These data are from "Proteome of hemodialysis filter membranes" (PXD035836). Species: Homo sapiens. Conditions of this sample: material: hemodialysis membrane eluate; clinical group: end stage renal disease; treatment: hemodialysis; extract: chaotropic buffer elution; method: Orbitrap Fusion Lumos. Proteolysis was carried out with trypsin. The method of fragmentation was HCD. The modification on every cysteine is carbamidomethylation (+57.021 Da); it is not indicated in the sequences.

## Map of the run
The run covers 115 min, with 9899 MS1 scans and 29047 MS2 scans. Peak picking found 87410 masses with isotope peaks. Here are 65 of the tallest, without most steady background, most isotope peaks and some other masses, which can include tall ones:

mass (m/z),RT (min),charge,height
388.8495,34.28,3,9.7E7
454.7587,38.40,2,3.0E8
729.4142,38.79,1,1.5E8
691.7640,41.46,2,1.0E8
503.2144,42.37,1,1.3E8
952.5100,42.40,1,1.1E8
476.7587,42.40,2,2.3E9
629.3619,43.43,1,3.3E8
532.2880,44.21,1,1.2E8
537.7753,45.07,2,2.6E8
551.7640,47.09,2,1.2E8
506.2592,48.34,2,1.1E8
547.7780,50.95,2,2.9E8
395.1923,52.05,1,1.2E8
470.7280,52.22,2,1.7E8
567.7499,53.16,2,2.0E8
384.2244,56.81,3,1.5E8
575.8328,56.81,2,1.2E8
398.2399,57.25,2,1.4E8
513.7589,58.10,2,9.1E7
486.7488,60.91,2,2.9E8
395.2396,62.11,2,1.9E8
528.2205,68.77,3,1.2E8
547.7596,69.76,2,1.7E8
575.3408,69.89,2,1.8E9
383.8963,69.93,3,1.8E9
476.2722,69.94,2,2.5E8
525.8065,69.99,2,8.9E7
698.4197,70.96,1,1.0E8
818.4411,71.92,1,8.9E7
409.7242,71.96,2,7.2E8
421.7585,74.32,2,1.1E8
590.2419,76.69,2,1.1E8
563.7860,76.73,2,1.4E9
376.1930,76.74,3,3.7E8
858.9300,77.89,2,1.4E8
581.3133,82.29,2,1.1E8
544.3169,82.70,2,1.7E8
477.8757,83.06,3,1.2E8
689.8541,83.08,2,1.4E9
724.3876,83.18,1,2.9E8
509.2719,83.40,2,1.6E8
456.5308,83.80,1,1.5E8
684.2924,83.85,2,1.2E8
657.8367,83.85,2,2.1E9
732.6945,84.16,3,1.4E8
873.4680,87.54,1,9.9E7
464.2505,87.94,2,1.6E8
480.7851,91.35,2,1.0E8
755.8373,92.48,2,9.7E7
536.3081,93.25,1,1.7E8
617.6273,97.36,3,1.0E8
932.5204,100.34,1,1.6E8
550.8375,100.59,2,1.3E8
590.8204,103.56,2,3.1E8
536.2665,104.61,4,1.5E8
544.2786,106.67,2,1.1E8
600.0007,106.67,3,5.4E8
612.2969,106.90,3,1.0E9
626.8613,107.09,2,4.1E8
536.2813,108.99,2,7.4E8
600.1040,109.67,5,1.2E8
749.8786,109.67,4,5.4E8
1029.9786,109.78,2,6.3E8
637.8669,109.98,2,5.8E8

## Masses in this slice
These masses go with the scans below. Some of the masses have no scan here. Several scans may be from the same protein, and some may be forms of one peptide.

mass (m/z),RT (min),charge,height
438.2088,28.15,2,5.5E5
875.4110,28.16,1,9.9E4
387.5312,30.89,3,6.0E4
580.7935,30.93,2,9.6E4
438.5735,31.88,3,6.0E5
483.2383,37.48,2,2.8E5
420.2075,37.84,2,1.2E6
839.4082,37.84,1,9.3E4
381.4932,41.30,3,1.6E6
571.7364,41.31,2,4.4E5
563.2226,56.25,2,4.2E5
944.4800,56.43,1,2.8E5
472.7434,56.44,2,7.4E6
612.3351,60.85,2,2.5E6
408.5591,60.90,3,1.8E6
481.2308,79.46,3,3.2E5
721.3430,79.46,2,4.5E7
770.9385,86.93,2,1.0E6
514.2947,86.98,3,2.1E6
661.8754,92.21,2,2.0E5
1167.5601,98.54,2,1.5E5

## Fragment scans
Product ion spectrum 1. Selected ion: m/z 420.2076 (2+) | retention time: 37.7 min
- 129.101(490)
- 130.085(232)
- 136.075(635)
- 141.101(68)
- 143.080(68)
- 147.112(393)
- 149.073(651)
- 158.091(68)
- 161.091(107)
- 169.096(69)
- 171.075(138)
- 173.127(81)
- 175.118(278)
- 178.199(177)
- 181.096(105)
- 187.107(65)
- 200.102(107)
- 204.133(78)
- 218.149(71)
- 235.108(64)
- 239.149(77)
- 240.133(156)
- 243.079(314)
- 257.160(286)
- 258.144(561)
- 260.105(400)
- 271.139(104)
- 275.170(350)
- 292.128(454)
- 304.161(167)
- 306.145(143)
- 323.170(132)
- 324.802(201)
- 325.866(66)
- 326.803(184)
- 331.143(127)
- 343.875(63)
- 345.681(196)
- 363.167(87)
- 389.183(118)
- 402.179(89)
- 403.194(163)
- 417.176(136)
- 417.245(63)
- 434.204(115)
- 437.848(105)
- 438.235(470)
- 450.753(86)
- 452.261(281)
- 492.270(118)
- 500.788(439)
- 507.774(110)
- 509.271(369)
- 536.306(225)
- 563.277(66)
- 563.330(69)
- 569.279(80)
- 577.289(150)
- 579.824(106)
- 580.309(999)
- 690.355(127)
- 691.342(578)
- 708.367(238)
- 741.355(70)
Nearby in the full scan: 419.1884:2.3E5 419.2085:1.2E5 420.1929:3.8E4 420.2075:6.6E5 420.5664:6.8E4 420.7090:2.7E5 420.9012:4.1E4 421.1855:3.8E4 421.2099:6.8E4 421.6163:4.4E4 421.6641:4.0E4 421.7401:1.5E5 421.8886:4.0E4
Peak labels: [(147.112, "y1"), (275.170, "y2"), (438.235, "y3"), (509.271, "y4"), (580.309, "y5"), (708.367, "y6"), (260.105, "b2"), (331.143, "b3"), (402.179, "b4"), (129.101, "y1-H2O"), (130.085, "y1-NH3"), (257.160, "y2-H2O"), (258.144, "y2-NH3"), (563.277, "y5-NH3"), (691.342, "y6-NH3"), (243.079, "b2-NH3"), (143.080, "internal AA"), (200.102, "internal QA"), (235.108, "internal AY"), (271.139, "internal QAA"), (292.128, "internal YQ"), (306.145, "internal AAY"), (363.167, "internal AYQ"), (434.204, "internal QAAY"), (136.075, "immonium Y")]
Candidate peptides:
- MQAAYQK: 99%
From: Hemoglobin subunit delta (HBD, P02042) (or a close relative)

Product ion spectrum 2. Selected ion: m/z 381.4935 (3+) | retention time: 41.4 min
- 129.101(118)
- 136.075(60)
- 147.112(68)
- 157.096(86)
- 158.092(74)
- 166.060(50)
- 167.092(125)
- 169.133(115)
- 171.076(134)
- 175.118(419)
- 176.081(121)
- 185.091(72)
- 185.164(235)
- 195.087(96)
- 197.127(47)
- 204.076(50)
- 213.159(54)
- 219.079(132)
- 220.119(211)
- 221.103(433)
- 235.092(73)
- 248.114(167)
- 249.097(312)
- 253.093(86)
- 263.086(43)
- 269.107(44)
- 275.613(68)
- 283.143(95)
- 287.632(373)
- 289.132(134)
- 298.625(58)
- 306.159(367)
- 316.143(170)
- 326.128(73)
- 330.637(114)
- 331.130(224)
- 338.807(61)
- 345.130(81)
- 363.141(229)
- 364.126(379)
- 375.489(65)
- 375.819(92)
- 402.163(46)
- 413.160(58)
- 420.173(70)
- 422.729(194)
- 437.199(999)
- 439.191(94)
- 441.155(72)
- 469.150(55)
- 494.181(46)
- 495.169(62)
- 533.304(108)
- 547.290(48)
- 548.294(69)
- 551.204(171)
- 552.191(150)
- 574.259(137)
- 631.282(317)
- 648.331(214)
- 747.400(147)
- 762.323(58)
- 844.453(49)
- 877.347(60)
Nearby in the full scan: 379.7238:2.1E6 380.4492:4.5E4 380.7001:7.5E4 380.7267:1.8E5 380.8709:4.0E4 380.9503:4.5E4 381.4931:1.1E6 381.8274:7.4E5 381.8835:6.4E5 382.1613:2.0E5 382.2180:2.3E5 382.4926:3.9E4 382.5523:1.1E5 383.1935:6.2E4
Peak labels: [(175.118, "y1"), (306.159, "y2"), (437.199, "y3"), (574.259, "y4"), (287.632, "y4++"), (631.282, "y5"), (316.143, "y5++"), (762.323, "y6"), (877.347, "y7"), (338.807, "y8+++"), (158.092, "y1-NH3"), (289.132, "y2-NH3"), (420.173, "y3-NH3"), (248.114, "b2-H2O"), (249.097, "b2-NH3"), (363.141, "b3-H2O"), (364.126, "b3-NH3"), (494.181, "b4-H2O"), (495.169, "b4-NH3"), (551.204, "b5-H2O"), (552.191, "b5-NH3"), (345.130, "b6-NH3++"), (375.489, "p-H2O+++"), (375.819, "p-NH3+++"), (167.092, "internal GH-CO"), (195.087, "internal GH"), (235.092, "internal MM-CO"), (253.093, "internal HD"), (263.086, "internal MM"), (269.107, "internal HM"), (326.128, "internal MGH"), (441.155, "internal HDMG")]
Candidate peptides:
- QHDMGHMMR: 99%
From: Fibronectin (FN1, P02751)

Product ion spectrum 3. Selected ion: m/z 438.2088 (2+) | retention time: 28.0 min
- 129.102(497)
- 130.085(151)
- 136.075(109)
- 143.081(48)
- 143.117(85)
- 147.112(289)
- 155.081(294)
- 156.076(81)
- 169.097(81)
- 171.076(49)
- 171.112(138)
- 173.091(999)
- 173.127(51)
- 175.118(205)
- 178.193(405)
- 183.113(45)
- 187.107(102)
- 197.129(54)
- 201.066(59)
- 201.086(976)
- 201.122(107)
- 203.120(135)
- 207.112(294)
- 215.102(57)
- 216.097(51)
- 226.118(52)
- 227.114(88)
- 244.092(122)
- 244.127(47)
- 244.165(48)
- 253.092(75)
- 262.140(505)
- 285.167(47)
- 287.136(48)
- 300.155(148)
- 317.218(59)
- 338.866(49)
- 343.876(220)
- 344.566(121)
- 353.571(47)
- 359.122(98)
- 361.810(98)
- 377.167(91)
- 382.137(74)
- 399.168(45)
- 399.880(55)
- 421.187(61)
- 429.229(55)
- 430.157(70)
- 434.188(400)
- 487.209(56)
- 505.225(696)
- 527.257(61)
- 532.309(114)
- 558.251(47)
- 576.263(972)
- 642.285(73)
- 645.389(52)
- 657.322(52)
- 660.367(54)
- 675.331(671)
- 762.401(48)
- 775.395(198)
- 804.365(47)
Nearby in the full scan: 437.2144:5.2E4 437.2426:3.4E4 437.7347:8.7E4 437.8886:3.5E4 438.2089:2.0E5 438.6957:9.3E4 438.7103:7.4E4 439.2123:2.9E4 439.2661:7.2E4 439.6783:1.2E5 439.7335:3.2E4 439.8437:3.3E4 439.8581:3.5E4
Peak labels: [(147.112, "y1"), (262.140, "y2"), (377.167, "y3"), (434.188, "y4"), (505.225, "y5"), (576.263, "y6"), (675.331, "y7"), (804.365, "y8"), (201.086, "b2"), (300.155, "b3"), (129.102, "y1-H2O"), (130.085, "y1-NH3"), (244.127, "y2-H2O"), (487.209, "y5-H2O"), (558.251, "y6-H2O"), (657.322, "y7-H2O"), (173.091, "a2"), (143.081, "internal AA"), (143.117, "internal VA-CO"), (171.112, "internal VA"), (244.092, "internal AGD"), (359.122, "internal AGDD")]
Candidate peptides:
- AEVAAGDDK: 99%
From: 14-3-3 protein zeta/delta (YWHAZ, P63104)

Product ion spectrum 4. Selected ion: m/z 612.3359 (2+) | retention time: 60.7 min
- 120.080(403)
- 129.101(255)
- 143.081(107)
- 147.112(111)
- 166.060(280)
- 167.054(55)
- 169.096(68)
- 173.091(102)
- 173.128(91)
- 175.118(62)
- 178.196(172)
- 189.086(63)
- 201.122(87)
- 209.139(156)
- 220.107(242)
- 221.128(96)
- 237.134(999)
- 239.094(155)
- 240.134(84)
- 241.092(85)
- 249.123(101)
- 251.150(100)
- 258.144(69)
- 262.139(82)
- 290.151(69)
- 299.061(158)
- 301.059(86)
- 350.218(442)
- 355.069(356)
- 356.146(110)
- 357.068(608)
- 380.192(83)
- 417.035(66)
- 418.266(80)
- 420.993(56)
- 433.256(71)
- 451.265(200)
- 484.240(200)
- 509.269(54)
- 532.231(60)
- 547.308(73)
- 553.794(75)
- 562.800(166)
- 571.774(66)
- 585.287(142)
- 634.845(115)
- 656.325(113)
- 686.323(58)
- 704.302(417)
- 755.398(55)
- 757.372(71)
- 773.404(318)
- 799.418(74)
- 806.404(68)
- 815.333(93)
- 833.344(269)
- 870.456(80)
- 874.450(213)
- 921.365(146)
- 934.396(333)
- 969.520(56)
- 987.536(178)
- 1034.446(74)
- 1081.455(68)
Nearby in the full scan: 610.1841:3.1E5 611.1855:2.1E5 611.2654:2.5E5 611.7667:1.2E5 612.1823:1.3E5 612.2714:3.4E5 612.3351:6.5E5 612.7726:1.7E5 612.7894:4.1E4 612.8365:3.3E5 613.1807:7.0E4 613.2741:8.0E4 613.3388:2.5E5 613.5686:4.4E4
Peak labels: [(418.266, "y4"), (547.308, "y5"), (773.404, "y7"), (874.450, "y8"), (987.536, "y9"), (562.800, "y10++"), (237.134, "b2"), (350.218, "b3"), (451.265, "b4"), (806.404, "b7"), (553.794, "b10++"), (755.398, "y7-H2O"), (969.520, "y9-H2O"), (433.256, "b4-H2O"), (509.269, "b9-H2O++"), (209.139, "a2"), (356.146, "internal PEE"), (484.240, "internal PEEK"), (585.287, "internal PEEKT"), (656.325, "internal PEEKTA")]
Candidate peptides:
- VHLTPEEKTAV: 99%
From: Hemoglobin subunit delta (HBD, P02042) (or a close relative)

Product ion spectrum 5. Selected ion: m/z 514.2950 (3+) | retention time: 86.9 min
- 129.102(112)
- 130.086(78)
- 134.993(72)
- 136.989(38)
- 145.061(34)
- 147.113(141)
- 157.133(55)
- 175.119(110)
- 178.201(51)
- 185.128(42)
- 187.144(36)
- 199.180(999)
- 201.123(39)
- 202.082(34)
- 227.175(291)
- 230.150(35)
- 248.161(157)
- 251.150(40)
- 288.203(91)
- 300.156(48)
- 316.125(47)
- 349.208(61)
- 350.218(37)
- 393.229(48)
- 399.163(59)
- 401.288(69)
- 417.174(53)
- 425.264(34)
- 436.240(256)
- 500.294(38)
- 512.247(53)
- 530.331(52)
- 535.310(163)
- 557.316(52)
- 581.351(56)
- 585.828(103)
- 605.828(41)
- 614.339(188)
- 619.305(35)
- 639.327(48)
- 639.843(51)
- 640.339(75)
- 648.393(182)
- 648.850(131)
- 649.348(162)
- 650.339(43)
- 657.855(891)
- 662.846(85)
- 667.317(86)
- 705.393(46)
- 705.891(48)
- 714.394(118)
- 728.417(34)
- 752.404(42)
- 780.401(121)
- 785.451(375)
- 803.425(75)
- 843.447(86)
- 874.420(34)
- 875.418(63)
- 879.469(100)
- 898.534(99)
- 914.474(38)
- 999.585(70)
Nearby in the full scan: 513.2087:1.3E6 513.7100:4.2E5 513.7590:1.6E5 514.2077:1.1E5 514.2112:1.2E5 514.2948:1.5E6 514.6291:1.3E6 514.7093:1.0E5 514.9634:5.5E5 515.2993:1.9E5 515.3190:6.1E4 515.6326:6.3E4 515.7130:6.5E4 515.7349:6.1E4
Peak labels: [(147.113, "y1"), (248.161, "y2"), (349.208, "y3"), (436.240, "y4"), (535.310, "y5"), (648.393, "y6"), (785.451, "y7"), (393.229, "y7++"), (898.534, "y8"), (999.585, "y9"), (500.294, "y9++"), (557.316, "y10++"), (585.828, "y11++"), (614.339, "y12++"), (657.855, "y13++"), (714.394, "y14++"), (227.175, "b2"), (129.102, "y1-H2O"), (130.086, "y1-NH3"), (230.150, "y2-H2O"), (605.828, "y12-NH3++"), (648.850, "y13-H2O++"), (705.393, "y14-H2O++"), (199.180, "a2"), (145.061, "internal SG"), (201.123, "internal LS"), (202.082, "internal SGG"), (251.150, "internal LH"), (316.125, "internal SGGN"), (350.218, "internal HLV"), (649.348, "y13-H2O++ M+1"), (705.891, "y14-H2O++ M+1")]
Candidate peptides:
- LLSGGNTLHLVSTTK: 99%
From: Apolipoprotein B-100 (APOB, P04114)

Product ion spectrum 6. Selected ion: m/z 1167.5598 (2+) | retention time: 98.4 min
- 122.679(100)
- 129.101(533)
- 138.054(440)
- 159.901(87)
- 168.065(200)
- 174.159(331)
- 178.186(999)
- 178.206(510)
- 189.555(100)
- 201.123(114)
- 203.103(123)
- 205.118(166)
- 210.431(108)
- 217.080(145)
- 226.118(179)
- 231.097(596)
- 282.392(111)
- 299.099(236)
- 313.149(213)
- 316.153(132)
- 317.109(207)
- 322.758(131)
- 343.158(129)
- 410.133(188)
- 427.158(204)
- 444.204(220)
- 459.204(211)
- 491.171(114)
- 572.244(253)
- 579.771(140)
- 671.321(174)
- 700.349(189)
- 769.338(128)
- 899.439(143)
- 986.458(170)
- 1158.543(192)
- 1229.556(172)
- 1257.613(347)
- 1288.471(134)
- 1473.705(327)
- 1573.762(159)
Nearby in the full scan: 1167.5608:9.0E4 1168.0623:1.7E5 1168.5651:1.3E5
Peak labels: [(205.118, "y2"), (231.097, "b2"), (459.204, "b4"), (899.439, "b8"), (1158.543, "b10"), (579.771, "b10++"), (1257.613, "b11"), (1473.705, "b13"), (671.321, "b12-NH3++"), (203.103, "a2"), (299.099, "internal DNS-H2O"), (313.149, "internal PSQ"), (317.109, "internal DNS"), (343.158, "internal DVQ"), (444.204, "internal QVTD"), (572.244, "internal PSQMQ")]
Candidate peptides:
- TEIDKPSQMQVTDVQDNSISV: 90%
From: Fibronectin (FN1, P02751)

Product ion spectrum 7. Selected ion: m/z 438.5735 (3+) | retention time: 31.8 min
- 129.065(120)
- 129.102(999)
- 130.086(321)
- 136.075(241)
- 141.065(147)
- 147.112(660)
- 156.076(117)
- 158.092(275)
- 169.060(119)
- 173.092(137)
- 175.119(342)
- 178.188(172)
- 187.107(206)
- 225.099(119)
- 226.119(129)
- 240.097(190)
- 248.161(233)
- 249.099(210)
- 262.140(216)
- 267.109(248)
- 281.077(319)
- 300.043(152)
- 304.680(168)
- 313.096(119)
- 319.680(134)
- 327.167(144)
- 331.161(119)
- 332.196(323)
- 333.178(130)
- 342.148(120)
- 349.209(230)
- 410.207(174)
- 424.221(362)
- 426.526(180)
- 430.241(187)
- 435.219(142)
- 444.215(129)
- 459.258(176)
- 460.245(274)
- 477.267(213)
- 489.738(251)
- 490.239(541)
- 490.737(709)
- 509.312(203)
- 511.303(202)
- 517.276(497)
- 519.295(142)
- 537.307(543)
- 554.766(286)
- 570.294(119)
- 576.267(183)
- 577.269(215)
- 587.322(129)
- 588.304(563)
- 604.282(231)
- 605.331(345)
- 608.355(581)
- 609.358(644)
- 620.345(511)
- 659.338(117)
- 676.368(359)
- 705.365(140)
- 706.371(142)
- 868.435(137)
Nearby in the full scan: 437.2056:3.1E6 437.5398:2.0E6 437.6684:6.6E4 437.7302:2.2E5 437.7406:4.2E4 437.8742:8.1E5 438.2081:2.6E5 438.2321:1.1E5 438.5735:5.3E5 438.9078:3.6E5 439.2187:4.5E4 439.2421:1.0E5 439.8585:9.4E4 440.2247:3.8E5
Peak labels: [(147.112, "y1"), (248.161, "y2"), (349.209, "y3"), (477.267, "y4"), (605.331, "y5"), (676.368, "y6"), (327.167, "b3"), (424.221, "b4"), (537.307, "b5"), (319.680, "b6++"), (129.102, "y1-H2O"), (130.086, "y1-NH3"), (459.258, "y4-H2O"), (460.245, "y4-NH3"), (587.322, "y5-H2O"), (588.304, "y5-NH3"), (659.338, "y6-NH3"), (519.295, "b5-H2O"), (620.345, "b6-H2O"), (509.312, "a5"), (331.161, "internal QTT")]
Candidate peptides:
- [Glu->pyro-Glu]-ESKPLTAQQTTK: 65%
- something else: 35%
From: Fibronectin (FN1, P02751), if the peptide is right

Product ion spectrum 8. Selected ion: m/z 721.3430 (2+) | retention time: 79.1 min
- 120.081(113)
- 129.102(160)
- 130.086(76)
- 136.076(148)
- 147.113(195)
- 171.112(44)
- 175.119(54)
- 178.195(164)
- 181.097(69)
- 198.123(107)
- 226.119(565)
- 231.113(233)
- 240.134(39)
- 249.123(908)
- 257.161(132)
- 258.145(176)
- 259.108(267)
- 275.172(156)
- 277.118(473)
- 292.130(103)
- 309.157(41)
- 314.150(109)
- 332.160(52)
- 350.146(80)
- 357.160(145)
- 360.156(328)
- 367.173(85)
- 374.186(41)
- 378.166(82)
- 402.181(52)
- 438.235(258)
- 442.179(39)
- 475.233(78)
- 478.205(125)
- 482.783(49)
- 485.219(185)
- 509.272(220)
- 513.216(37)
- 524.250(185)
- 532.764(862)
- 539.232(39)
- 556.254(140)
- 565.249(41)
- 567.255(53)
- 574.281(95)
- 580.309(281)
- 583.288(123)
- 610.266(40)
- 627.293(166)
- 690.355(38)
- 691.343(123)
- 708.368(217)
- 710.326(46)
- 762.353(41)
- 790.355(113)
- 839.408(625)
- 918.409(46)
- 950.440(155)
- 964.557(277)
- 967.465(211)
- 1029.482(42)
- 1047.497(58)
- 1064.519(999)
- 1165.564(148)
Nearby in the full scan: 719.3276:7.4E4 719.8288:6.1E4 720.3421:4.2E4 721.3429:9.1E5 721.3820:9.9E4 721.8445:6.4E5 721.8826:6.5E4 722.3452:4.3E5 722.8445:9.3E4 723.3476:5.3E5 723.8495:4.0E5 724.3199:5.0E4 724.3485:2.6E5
Relative to scan 1, the neutral mass is about 602.27 Da heavier. Recurring here: scan 1's y1, y2, y3, y4, y5 and y6.
Peak labels: [(147.113, "y1"), (275.172, "y2"), (438.235, "y3"), (509.272, "y4"), (580.309, "y5"), (708.368, "y6"), (839.408, "y7"), (967.465, "y8"), (1064.519, "y9"), (532.764, "y9++"), (1165.564, "y10"), (583.288, "y10++"), (277.118, "b2"), (378.166, "b3"), (129.102, "y1-H2O"), (130.086, "y1-NH3"), (257.161, "y2-H2O"), (258.145, "y2-NH3"), (691.343, "y6-NH3"), (950.440, "y8-NH3"), (1047.497, "y9-NH3"), (524.250, "y9-NH3++"), (574.281, "y10-H2O++"), (259.108, "b2-H2O"), (360.156, "b3-H2O"), (249.123, "a2"), (198.123, "internal PQ-CO"), (226.119, "internal PQ"), (292.130, "internal YQ"), (357.160, "internal PQM"), (402.181, "internal MQAA"), (485.219, "internal PQMQ"), (556.254, "internal PQMQA"), (627.293, "internal PQMQAA"), (120.081, "immonium F"), (136.076, "immonium Y")]
Candidate peptides:
- EFTPQMQAAYQK: 99%
From: Hemoglobin subunit delta (HBD, P02042) (or a close relative)

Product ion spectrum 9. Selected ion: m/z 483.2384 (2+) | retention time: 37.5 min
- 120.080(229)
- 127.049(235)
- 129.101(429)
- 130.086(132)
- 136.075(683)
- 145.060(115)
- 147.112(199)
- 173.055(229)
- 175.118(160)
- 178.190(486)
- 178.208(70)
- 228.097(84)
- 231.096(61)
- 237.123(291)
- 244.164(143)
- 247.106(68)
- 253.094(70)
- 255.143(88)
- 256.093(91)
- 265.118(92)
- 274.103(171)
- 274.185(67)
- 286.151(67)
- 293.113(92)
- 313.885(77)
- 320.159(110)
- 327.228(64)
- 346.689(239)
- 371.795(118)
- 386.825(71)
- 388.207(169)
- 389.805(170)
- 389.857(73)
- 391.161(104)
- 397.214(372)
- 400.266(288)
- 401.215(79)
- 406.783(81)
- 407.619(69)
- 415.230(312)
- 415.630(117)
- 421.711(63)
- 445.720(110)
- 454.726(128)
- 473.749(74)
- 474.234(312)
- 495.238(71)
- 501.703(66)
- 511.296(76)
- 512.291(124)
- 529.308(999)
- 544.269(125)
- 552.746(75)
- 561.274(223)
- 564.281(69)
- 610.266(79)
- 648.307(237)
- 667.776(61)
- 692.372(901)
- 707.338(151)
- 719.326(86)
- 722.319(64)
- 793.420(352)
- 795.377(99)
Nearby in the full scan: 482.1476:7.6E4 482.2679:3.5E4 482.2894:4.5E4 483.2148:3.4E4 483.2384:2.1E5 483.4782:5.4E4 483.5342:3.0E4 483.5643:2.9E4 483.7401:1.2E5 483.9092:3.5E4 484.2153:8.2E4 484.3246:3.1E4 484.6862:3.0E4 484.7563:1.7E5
Peak labels: [(147.112, "y1"), (244.164, "y2"), (400.266, "y3"), (529.308, "y4"), (692.372, "y5"), (346.689, "y5++"), (793.420, "y6"), (397.214, "y6++"), (454.726, "y7++"), (173.055, "b2"), (274.103, "b3"), (129.101, "y1-H2O"), (130.086, "y1-NH3"), (511.296, "y4-H2O"), (388.207, "y6-H2O++"), (445.720, "y7-H2O++"), (256.093, "b3-H2O"), (145.060, "a2"), (474.234, "p-H2O++"), (237.123, "internal TY-CO"), (247.106, "internal TY-H2O"), (265.118, "internal TY"), (286.151, "internal ER"), (293.113, "internal YE"), (136.075, "immonium Y")]
Candidate peptides:
- GDTYERPK: 99%
From: Fibronectin (FN1, P02751)

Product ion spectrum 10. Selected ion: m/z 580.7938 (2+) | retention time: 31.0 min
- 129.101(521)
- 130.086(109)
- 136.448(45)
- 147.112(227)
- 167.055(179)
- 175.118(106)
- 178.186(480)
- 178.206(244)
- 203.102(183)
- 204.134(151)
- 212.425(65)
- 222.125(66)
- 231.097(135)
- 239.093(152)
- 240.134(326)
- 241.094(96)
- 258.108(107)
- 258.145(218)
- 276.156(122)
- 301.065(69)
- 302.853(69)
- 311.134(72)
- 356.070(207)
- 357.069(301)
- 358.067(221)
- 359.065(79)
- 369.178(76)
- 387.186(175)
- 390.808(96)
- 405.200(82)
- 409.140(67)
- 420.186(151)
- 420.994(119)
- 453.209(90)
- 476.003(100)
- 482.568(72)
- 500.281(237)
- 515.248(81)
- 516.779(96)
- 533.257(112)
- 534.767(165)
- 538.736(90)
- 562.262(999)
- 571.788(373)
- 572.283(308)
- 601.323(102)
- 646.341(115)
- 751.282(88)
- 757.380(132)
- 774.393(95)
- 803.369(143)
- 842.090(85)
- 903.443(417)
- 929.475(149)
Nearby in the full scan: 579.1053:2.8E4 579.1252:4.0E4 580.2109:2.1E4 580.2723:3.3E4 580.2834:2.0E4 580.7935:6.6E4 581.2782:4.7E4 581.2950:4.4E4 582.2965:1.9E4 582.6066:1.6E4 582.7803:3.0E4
Peak labels: [(147.112, "y1"), (276.156, "y2"), (405.200, "y3"), (533.257, "y4"), (646.341, "y5"), (774.393, "y6"), (903.443, "y7"), (258.145, "b2"), (387.186, "b3"), (515.248, "b4"), (129.101, "y1-H2O"), (130.086, "y1-NH3"), (757.380, "y6-NH3"), (240.134, "b2-H2O"), (369.178, "b3-H2O"), (571.788, "p-H2O++"), (572.283, "p-NH3++")]
Candidate peptides:
- EKEQLQEEK: 99%
From: Calcium-binding and coiled-coil domain-containing protein 1 (CALCOCO1, Q9P1Z2)

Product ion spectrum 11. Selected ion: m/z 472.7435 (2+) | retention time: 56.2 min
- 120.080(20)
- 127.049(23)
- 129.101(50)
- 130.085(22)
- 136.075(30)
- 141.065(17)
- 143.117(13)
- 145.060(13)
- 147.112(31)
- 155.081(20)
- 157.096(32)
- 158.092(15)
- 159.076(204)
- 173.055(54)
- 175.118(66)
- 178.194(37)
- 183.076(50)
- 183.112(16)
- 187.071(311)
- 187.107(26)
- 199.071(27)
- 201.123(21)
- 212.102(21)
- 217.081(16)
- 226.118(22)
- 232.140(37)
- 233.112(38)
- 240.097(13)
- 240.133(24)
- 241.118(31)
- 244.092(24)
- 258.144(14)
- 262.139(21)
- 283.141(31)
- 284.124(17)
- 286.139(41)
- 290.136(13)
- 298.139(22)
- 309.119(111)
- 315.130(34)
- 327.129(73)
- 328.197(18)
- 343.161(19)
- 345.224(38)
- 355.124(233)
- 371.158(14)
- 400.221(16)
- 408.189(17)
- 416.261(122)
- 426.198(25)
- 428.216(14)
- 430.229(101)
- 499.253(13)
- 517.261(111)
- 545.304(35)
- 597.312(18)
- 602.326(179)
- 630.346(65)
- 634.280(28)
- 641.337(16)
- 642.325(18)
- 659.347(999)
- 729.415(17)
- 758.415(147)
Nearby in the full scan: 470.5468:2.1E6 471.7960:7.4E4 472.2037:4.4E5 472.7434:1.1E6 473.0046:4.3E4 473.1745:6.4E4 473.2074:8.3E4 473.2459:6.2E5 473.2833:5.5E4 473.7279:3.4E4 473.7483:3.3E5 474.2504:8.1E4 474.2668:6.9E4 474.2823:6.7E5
Peak labels: [(175.118, "y1"), (232.140, "y2"), (345.224, "y3"), (416.261, "y4"), (545.304, "y5"), (602.326, "y6"), (659.347, "y7"), (758.415, "y8"), (187.071, "b2"), (286.139, "b3"), (343.161, "b4"), (158.092, "y1-NH3"), (328.197, "y3-NH3"), (641.337, "y7-H2O"), (642.325, "y7-NH3"), (159.076, "a2"), (258.144, "a3"), (129.101, "internal VG-CO"), (157.096, "internal VG"), (244.092, "internal GGE"), (315.130, "internal GGEA")]
Candidate peptides:
- DAVGGEALGR: 99%
From: Hemoglobin subunit delta (HBD, P02042) (or a close relative)

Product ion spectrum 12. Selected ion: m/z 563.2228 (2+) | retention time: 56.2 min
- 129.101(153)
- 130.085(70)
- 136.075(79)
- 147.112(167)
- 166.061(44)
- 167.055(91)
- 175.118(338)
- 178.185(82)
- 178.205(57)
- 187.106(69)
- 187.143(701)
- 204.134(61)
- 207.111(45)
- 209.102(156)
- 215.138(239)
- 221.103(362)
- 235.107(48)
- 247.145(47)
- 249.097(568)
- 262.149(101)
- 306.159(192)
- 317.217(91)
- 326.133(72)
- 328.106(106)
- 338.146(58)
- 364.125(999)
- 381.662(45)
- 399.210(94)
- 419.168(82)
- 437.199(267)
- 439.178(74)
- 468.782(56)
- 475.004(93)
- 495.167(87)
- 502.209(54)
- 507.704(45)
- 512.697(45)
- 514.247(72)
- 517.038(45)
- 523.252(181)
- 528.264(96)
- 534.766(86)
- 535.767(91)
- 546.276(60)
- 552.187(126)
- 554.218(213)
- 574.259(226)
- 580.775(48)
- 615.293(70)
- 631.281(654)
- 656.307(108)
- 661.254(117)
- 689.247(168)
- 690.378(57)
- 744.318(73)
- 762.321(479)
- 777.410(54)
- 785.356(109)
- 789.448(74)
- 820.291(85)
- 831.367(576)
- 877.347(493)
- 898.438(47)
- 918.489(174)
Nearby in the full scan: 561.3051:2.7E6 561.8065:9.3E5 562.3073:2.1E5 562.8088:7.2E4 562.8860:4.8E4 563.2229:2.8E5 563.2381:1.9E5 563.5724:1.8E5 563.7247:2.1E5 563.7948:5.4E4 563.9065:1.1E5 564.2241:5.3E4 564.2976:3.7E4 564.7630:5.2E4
Against scan 2, the neutral mass is about 17.03 Da lighter. Shared peaks include that scan's y1, y2, y3, y4, y5, y6 and y7.
Peak labels: [(175.118, "y1"), (306.159, "y2"), (437.199, "y3"), (574.259, "y4"), (631.281, "y5"), (762.321, "y6"), (381.662, "y6++"), (877.347, "y7"), (439.178, "y7++"), (507.704, "y8++"), (249.097, "b2"), (364.125, "b3"), (495.167, "b4"), (552.187, "b5"), (689.247, "b6"), (820.291, "b7"), (221.103, "a2"), (661.254, "a6"), (554.218, "p-H2O++")]
Candidate peptides:
- [Gln->pyro-Glu]-QHDMGHMMR: 99%
From: Fibronectin (FN1, P02751)

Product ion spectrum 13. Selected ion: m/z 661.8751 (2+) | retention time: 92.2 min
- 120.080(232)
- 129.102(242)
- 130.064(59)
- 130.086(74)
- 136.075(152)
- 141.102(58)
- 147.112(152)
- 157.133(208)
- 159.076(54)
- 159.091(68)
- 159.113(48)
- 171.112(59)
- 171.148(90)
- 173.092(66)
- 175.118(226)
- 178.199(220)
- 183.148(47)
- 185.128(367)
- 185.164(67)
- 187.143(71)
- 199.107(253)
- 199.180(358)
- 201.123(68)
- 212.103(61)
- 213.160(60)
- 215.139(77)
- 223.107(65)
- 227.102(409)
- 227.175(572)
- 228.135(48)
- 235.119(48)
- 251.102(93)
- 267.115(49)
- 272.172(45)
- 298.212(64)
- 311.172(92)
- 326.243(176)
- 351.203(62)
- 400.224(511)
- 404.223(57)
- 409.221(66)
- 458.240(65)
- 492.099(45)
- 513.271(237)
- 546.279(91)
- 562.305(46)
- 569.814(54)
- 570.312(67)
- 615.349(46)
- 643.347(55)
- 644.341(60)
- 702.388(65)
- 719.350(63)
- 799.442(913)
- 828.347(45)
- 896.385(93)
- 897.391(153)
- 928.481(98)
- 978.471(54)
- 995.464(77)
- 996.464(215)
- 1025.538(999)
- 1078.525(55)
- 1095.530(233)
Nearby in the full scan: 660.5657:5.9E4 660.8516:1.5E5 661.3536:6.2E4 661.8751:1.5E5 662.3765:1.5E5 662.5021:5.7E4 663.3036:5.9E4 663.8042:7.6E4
Peak labels: [(175.118, "y1"), (702.388, "y6"), (799.442, "y7"), (400.224, "y7++"), (928.481, "y8"), (1025.538, "y9"), (513.271, "y9++"), (569.814, "y10++"), (185.128, "b2"), (298.212, "b3"), (157.133, "a2"), (570.312, "y10++ M+1")]
Candidate peptides:
- ALIPEPSAQQLR: 99%
From: Apolipoprotein B-100 (APOB, P04114)

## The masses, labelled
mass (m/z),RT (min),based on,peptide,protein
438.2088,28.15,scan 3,AEVAAGDDK,YWHAZ
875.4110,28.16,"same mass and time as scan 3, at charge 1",AEVAAGDDK,YWHAZ
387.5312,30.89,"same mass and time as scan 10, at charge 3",EKEQLQEEK,CALCOCO1
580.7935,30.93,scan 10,EKEQLQEEK,CALCOCO1
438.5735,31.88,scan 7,[Glu->pyro-Glu]-ESKPLTAQQTTK (uncertain),"FN1, if the peptide is right"
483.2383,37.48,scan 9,GDTYERPK,FN1
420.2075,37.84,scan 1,MQAAYQK,HBD (or a close relative)
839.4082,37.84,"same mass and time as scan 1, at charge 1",MQAAYQK,HBD (or a close relative)
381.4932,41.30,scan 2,QHDMGHMMR,FN1
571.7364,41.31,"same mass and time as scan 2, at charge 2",QHDMGHMMR,FN1
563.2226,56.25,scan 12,[Gln->pyro-Glu]-QHDMGHMMR,FN1
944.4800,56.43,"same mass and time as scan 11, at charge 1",DAVGGEALGR,HBD (or a close relative)
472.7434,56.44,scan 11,DAVGGEALGR,HBD (or a close relative)
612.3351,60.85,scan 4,VHLTPEEKTAV,HBD (or a close relative)
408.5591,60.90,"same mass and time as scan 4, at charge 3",VHLTPEEKTAV,HBD (or a close relative)
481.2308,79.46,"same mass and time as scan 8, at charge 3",EFTPQMQAAYQK,HBD (or a close relative)
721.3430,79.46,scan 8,EFTPQMQAAYQK,HBD (or a close relative)
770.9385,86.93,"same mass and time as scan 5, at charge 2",LLSGGNTLHLVSTTK,APOB
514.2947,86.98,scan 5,LLSGGNTLHLVSTTK,APOB
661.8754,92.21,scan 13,ALIPEPSAQQLR,APOB
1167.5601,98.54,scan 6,TEIDKPSQMQVTDVQDNSISV,FN1

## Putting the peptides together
- Scans 1, 4, 8 and 11: 4 peptides of Hemoglobin subunit delta (HBD, P02042). These scans cover residues 2-12, 22-31 and 122-133 of its 147 residues.
- Scans 2, 6, 9 and 12: 3 peptides of Fibronectin (FN1, P02751). These scans cover residues 109-116, 487-495 and 1631-1651 of its 2477 residues. Scan 7 may belong here too.
- Scans 5 and 13: 2 peptides of Apolipoprotein B-100 (APOB, P04114). These scans cover residues 416-427 and 935-949 of its 4563 residues.